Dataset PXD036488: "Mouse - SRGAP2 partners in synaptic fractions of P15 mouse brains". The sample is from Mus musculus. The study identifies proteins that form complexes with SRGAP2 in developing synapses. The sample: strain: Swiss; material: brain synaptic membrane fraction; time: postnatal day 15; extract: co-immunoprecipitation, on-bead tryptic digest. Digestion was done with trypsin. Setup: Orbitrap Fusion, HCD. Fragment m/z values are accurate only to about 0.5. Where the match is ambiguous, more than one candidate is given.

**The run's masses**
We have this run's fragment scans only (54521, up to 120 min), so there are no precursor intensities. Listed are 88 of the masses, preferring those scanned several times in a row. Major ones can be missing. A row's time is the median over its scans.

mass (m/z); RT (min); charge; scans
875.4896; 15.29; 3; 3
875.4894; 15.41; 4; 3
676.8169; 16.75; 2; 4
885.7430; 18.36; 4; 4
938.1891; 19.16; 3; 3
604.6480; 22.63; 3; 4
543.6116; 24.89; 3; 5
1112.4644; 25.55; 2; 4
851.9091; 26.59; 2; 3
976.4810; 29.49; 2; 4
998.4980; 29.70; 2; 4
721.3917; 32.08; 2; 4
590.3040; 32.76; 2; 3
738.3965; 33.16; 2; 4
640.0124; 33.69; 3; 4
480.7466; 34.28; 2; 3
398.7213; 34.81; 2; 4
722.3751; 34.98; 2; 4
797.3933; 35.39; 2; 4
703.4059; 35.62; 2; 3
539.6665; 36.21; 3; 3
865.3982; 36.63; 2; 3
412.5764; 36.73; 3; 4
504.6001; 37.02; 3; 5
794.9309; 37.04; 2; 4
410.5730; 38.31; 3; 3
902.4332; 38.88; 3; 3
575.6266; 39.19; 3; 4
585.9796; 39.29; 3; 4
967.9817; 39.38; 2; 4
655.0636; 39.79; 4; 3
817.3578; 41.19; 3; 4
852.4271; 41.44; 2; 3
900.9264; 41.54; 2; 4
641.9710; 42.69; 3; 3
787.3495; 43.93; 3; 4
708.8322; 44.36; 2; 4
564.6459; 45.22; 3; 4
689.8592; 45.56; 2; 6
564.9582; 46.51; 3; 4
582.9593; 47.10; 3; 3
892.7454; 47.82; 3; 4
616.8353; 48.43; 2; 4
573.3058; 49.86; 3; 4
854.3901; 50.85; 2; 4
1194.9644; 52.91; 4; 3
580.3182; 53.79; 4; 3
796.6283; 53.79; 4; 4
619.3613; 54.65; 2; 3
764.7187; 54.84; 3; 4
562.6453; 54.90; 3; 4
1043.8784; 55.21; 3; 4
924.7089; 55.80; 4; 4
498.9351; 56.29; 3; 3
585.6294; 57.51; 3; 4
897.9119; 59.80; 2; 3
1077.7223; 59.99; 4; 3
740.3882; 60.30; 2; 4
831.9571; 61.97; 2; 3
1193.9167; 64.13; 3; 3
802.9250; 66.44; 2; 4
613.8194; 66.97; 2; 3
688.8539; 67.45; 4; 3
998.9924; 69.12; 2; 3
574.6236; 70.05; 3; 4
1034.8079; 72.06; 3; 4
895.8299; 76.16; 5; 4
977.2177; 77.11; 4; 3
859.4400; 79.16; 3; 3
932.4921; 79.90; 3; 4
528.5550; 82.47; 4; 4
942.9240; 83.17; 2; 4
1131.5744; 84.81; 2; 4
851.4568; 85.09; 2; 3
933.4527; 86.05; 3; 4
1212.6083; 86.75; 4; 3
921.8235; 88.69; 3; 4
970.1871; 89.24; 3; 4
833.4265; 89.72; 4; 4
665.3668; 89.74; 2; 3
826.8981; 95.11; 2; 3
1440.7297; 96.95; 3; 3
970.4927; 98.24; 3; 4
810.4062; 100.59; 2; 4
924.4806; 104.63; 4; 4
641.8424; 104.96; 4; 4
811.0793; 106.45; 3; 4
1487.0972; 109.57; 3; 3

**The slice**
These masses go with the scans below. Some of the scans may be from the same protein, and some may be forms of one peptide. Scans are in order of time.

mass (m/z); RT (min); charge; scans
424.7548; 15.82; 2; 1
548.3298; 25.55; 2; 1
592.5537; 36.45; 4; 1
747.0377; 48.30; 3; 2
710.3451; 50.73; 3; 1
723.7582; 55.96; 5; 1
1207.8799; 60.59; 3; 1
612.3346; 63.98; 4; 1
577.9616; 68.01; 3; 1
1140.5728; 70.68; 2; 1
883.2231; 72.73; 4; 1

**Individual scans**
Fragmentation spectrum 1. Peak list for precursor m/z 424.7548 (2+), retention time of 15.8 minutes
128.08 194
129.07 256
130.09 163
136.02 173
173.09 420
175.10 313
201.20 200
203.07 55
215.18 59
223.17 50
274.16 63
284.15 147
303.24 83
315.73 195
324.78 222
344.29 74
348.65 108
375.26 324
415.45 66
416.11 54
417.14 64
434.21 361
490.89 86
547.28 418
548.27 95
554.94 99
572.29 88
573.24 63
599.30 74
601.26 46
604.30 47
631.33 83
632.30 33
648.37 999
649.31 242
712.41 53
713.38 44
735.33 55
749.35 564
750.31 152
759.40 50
Matched peaks:
a2 173.09
y1 175.10
b2 201.20
b3-H2O 284.15
y2 303.24
y5-H2O++ 315.73
y5++ 324.78
y6++ 375.26
y3-NH3 417.14
y3 434.21
y4 547.28
y4 M+1 548.27
y5-NH3 631.33
y5-NH3 M+1 632.30
y5 648.37
y5 M+1 649.31
y6 749.35
y6 M+1 750.31
Top candidate: VTTLMKR
How sure: very high
Other candidates: none found

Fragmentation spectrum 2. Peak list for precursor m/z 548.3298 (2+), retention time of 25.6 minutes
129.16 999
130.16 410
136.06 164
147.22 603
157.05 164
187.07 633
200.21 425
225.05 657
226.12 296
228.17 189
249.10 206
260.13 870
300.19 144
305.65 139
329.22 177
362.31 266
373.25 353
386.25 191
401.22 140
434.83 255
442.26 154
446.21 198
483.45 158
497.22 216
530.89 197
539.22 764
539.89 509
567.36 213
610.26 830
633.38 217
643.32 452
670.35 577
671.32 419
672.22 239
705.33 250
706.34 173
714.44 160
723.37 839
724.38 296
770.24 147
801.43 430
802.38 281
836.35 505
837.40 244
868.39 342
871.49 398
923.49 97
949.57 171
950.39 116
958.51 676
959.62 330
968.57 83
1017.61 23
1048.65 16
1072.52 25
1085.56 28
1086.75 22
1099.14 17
Matched peaks:
y1-H2O 129.16
y1 147.22
b2 225.05
b5++ 249.10
y2 260.13
y5++ 300.19
b6++ 305.65
b7++ 362.31
y3 373.25
y7++ 386.25
b5 497.22
prec-H2O++ 539.22
b6 610.26
b7-H2O 705.33
b7 723.37
b7 M+1 724.38
b8 836.35
b8 M+1 837.40
y8 871.49
b9 949.57
b9 M+1 950.39
y9 958.51
y9 M+1 959.62
Top candidate: HSTGNLIILK
How sure: very high
Other candidates: none found

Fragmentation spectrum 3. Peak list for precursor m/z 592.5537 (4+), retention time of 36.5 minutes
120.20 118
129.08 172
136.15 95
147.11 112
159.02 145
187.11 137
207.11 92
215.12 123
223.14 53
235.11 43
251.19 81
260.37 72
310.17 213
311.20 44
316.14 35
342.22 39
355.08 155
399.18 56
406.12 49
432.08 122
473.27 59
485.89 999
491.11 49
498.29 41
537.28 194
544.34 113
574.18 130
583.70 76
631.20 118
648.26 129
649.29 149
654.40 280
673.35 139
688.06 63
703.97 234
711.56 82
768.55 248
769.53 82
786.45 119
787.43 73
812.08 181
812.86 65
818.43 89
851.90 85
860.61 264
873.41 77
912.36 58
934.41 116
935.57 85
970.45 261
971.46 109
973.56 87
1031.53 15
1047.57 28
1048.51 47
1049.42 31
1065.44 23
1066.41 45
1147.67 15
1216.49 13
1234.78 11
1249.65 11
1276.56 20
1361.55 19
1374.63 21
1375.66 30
Matched peaks:
y1-H2O 129.08
immonium Y 136.15
y1 147.11
a2 215.12
y2 260.37
y3-NH3 342.22
b3 406.12
y5 544.34
y15+++ 574.18
b5-NH3 631.20
b5 648.26
y11++ 654.40
y12++ 703.97
y13++ 768.55
y14++ 812.08
y15++ 860.61
b15++ 912.36
b11 1276.56
Top candidate: KNYNQPSEVTDRYDLGQVIK
How sure: very high
Other candidates: none found

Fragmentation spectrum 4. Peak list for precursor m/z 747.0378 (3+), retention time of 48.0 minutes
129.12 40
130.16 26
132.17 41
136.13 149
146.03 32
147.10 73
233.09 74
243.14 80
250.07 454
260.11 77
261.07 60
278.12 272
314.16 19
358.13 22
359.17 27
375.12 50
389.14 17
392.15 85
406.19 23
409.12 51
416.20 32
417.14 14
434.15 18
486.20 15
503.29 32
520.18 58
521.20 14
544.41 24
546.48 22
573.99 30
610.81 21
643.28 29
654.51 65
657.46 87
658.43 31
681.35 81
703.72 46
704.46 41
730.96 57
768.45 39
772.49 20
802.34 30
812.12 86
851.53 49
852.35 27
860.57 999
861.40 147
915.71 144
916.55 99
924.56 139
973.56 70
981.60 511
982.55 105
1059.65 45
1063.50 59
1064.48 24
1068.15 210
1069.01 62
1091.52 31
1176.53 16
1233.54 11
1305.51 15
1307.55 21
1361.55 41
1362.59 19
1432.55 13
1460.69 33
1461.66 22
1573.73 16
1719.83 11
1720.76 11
Compared with scan 3, the neutral mass is about 128.09 Da lighter. Shared peaks include that scan's y1, y5, y11++, y13++, y14++, y15++ and y15+++. Shifted by that mass: that scan's b3 to 278.12 (b2 here), b5 to 520.18 (b4 here).
Matched peaks:
y1-H2O 129.12
immonium Y 136.13
y1 147.10
y2-NH3 243.14
a2 250.07
b2 278.12
y3 359.17
b3-NH3 375.12
b3 392.15
b4 520.18
b4 M+1 521.20
y5 544.41
y9++ 546.48
y15+++ 573.99
y11++ 654.51
y6 657.46
y6 M+1 658.43
y13++ 768.45
y7 772.49
y14++ 812.12
y15-H2O++ 851.53
y15++ 860.57
y16-H2O++ 915.71
y16++ 924.56
y17++ 981.60
y18++ 1063.50
y9 1091.52
y11 1307.55
y15 1719.83
y15 M+1 1720.76
Top candidate: NYNQPSEVTDRYDLGQVIK
How sure: very high
Other candidates: none found

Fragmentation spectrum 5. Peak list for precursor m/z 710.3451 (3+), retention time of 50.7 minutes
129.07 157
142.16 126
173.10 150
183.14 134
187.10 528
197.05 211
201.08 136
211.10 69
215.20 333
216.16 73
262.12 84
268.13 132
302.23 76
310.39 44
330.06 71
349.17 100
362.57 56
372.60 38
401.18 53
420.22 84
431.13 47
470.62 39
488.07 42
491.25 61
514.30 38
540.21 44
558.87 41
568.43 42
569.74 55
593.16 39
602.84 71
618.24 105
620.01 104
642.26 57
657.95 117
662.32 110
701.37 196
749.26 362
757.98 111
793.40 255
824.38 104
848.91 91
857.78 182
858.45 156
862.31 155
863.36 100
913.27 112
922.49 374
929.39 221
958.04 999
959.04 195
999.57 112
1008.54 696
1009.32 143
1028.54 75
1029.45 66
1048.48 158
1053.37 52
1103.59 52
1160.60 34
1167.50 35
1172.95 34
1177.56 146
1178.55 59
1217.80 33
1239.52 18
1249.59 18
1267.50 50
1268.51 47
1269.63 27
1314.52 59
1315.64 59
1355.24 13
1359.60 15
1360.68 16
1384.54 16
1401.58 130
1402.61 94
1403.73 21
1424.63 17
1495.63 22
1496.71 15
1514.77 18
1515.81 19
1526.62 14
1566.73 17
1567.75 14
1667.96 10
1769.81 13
Matched peaks:
y1-H2O 129.07
a2 187.10
b2-H2O 197.05
b2 215.20
y2 262.12
b3-H2O 268.13
y3 349.17
y4 420.22
y5 491.25
y12++ 657.95
y7 662.32
y13++ 701.37
y8 749.26
y14++ 757.98
y15++ 793.40
y16-H2O++ 848.91
y16++ 857.78
y9 862.31
y9 M+1 863.36
y17++ 922.49
y18++ 958.04
y19-H2O++ 999.57
y19++ 1008.54
y10 1048.48
y11 1177.56
y11 M+1 1178.55
b11 1267.50
b11 M+1 1268.51
y12 1314.52
y12 M+1 1315.64
y13 1401.58
y13 M+1 1402.61
y14 1514.77
y14 M+1 1515.81
Top candidate: ITAEEAISHEWISGNAASDK
How sure: very high
Other candidates: none found

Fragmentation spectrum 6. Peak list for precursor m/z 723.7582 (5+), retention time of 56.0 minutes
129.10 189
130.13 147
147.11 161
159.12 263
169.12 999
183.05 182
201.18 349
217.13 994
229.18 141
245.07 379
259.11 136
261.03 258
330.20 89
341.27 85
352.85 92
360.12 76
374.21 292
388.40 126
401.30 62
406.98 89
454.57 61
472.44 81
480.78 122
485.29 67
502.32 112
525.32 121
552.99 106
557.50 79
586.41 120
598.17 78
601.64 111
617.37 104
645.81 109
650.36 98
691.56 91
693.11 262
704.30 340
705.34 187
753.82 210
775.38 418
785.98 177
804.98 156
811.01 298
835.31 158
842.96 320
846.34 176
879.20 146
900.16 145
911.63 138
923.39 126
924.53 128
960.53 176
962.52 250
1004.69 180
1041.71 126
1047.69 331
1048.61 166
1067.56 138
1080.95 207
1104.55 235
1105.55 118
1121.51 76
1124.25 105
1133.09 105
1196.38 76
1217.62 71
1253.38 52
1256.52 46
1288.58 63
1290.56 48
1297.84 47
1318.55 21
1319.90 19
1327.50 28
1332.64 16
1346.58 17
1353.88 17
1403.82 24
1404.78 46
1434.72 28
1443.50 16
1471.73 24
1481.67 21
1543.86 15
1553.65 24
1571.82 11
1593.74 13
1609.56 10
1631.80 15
Matched peaks:
y1-H2O 129.10
y1 147.11
immonium W 159.12
a2 217.13
b2 245.07
y6++ 352.85
y3 374.21
y7++ 388.40
y9++ 480.78
y4-NH3 485.29
y4 502.32
y11++ 552.99
y16+++ 586.41
y5 617.37
y6 704.30
y6 M+1 705.34
y7 775.38
y15++ 835.31
y8 846.34
y16++ 879.20
b24+++ or y25+++ 923.39
y9 960.53
y27+++ 1004.69
y28+++ 1047.69
y11 1104.55
y12 1217.62
b23++ 1327.50
y13 1403.82
Top candidate: LMEVEQDQRITAEEAISHEWISGNAASDKNIK at M+2
How sure: very high
Other candidates: none found

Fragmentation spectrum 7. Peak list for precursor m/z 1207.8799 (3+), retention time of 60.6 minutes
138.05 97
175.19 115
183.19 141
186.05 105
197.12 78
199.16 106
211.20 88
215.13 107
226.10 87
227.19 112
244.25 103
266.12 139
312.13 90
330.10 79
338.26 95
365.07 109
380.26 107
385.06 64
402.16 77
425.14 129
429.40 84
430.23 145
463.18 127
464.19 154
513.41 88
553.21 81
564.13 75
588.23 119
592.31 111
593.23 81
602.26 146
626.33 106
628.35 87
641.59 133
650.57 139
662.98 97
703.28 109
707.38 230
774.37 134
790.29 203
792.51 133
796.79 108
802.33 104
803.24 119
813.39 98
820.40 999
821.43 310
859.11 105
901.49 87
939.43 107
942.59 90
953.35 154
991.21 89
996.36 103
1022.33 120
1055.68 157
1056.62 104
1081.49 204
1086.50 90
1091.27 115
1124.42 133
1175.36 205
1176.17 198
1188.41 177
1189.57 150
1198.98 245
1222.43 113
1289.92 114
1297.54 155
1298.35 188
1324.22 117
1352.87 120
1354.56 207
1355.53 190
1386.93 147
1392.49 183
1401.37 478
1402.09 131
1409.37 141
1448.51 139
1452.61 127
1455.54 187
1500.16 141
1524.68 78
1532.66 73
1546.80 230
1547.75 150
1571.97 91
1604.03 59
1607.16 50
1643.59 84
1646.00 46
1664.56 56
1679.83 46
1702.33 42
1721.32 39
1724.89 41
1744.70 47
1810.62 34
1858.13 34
Matched peaks:
y1 175.19
b3++ 183.19
b2 266.12
y2 338.26
b3 365.07
y3 425.14
b4 464.19
y4 588.23
b5 592.31
y5 703.28
b6 707.38
b14++ 774.37
y6 790.29
b7 820.40
b7 M+1 821.43
b18++ 939.43
y7 953.35
y8 1081.49
y10 1297.54
y11 1354.56
y11 M+1 1355.53
y26++ 1401.37
y12 1455.54
y13-H2O 1524.68
y14 1643.59
y15 1744.70
Top candidate: HQVVQDLPPAN(deam)TFVGTGDTTSTGSEQYSDYSYR
How sure: moderate
Other candidates: none found

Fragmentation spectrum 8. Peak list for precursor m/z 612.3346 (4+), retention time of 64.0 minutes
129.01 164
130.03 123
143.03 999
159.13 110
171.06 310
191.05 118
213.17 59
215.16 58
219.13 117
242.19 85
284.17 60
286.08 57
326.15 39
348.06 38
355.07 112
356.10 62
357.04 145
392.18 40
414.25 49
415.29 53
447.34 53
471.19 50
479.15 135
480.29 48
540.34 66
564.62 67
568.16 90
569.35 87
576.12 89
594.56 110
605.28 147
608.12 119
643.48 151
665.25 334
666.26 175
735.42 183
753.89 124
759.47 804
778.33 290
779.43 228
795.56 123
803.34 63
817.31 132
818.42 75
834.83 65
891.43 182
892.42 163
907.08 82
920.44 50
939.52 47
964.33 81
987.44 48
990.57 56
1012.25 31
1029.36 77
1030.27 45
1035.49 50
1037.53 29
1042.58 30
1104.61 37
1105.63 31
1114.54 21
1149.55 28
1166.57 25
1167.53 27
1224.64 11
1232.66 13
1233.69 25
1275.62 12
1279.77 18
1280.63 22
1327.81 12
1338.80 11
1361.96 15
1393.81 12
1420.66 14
Matched peaks:
y1-H2O 129.01
a2 143.03
b2 171.06
b3 242.19
y5 479.15
y5 M+1 480.29
b16+++ 594.56
y17+++ or a6 605.28
y18+++ 643.48
y7 665.25
y7 M+1 666.26
y20+++ 735.42
y21+++ 759.47
y8 778.33
y9 891.43
y17++ 907.08
y18++ 964.33
b9 987.44
y10 990.57
y11 1104.61
y11 M+1 1105.63
y12 1233.69
Top candidate: GIAFEDVRVPKENVLIGEGAGFK at M+1
How sure: very high
Other candidates: none found

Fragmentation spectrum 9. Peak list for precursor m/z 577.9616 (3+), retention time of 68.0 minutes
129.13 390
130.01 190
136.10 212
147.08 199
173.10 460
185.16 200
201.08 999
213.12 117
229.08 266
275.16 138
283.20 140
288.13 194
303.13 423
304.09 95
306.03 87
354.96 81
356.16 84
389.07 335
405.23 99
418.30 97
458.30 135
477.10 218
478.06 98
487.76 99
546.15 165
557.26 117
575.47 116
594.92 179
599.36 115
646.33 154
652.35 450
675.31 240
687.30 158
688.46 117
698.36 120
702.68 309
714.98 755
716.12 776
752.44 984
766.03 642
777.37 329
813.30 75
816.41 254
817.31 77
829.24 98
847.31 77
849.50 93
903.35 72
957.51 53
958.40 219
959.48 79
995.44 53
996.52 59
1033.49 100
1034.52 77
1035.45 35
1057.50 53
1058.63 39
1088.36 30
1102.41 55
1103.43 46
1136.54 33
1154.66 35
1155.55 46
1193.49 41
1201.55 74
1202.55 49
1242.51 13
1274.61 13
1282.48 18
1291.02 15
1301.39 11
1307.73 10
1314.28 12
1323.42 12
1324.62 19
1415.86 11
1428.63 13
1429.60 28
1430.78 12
Matched peaks:
a2 201.08
b2 229.08
y2 303.13
y3 418.30
y4 546.15
a5 557.26
y10++ 652.35
y5 675.31
b6 698.36
y11++ 702.68
b12++ 714.98
y12++ 752.44
y7 903.35
b8 958.40
b8 M+1 959.48
b9 1057.50
b9 M+1 1058.63
b12 1429.60
b12 M+1 1430.78
Top candidate: DLVTRLMEVEQDQR
How sure: very high
Other candidates: none found

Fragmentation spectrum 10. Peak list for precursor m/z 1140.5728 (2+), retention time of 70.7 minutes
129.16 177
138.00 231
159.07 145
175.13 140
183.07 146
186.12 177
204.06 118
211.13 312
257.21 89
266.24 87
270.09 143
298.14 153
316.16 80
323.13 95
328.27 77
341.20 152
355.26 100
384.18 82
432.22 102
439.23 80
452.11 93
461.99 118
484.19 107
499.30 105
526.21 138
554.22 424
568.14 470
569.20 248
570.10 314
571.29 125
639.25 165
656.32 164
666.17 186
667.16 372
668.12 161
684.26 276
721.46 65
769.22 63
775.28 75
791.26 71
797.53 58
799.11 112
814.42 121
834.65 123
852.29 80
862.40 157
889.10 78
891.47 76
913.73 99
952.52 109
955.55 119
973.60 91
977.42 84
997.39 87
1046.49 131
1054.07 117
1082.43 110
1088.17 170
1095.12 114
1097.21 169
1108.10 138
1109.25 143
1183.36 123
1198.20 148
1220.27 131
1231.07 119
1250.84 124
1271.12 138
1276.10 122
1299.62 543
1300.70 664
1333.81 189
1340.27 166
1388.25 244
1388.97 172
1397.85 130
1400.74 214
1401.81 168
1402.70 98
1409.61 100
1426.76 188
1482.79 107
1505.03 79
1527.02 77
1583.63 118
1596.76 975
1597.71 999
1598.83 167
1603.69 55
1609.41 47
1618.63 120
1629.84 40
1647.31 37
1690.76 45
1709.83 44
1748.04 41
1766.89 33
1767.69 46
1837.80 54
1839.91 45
Matched peaks:
immonium W 159.07
y1 175.13
b2 186.12
b3 257.21
y3-NH3 328.27
y4 432.22
b7-NH3 554.22
a8 656.32
b8-NH3 667.16
b8-NH3 M+1 668.12
b8 684.26
y17++ 799.11
a10 852.29
b10-H2O 862.40
y14 1299.62
y15 1400.74
y15 M+1 1401.81
y17 1596.76
y17 M+1 1597.71
y18 1709.83
y19 1766.89
y20 1837.80
Top candidate: NAAGEAGLPVTPGSGPWGSAASLGR
How sure: high
Other candidates: none found

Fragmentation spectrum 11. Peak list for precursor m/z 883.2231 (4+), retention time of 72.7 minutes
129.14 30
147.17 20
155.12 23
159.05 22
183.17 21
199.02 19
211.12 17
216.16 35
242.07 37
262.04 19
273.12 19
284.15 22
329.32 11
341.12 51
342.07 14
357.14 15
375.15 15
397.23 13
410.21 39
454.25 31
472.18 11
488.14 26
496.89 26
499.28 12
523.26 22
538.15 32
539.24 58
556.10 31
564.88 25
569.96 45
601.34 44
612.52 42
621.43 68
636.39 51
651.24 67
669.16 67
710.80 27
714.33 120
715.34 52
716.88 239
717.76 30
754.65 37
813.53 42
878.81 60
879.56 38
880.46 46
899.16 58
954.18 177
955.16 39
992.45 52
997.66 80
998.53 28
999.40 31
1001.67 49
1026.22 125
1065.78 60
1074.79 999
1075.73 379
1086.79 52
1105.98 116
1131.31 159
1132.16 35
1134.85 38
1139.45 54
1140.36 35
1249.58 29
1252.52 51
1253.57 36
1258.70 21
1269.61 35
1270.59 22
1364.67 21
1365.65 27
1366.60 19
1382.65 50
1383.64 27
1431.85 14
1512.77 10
Matched peaks:
y1 147.17
b2 216.16
y2 262.04
y3 375.15
b6-H2O 538.15
b6 556.10
b7-H2O 651.24
b7 669.16
y6-NH3 714.33
y6-NH3 M+1 715.34
y20+++ 716.88
y17++ 954.18
y18++ 997.66
y19++ 1026.22
y20++ 1074.79
y31+++ 1105.98
y21++ 1131.31
b12 1269.61
b12 M+1 1270.59
b13-NH3 1365.65
b13-NH3 M+1 1366.60
Top candidate: QSGPGELPDKFIIPGSPAIISIRQEPANNQIDK
How sure: very high
Other candidates: none found

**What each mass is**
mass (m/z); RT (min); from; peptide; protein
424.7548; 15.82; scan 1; VTTLMKR; Camkv
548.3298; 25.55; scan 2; HSTGNLIILK; Pcdhac2
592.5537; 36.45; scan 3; KNYNQPSEVTDRYDLGQVIK; Camkv
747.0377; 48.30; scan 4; NYNQPSEVTDRYDLGQVIK; Camkv
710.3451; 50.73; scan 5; ITAEEAISHEWISGNAASDK; Camkv
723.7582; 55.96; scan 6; LMEVEQDQRITAEEAISHEWISGNAASDKNIK at M+2; Camkv
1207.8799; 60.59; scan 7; HQVVQDLPPAN(deam)TFVGTGDTTSTGSEQYSDYSYR (uncertain); Pcdh1, if the peptide is right
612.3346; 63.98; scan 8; GIAFEDVRVPKENVLIGEGAGFK at M+1; Acadm
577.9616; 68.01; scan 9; DLVTRLMEVEQDQR; Camkv
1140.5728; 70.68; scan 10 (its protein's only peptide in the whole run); NAAGEAGLPVTPGSGPWGSAASLGR; Prrt3 (rests on one peptide)
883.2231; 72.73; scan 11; QSGPGELPDKFIIPGSPAIISIRQEPANNQIDK; Pcdhac2 (or a close relative)

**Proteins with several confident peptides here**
- Scans 1, 3, 4, 5, 6 and 9: 6 peptides of CaM kinase-like vesicle-associated protein (Camkv, Q3UHL1). These scans cover residues 12-31, 261-297 and 319-325 of its 512 residues.
- Scans 2 and 11: 2 peptides of Protocadherin alpha C2 (Pcdhac2, Q91Y09). These scans cover residues 837-846 and 934-966 of its 1006 residues. 1 of the peptides could also come from a close relative.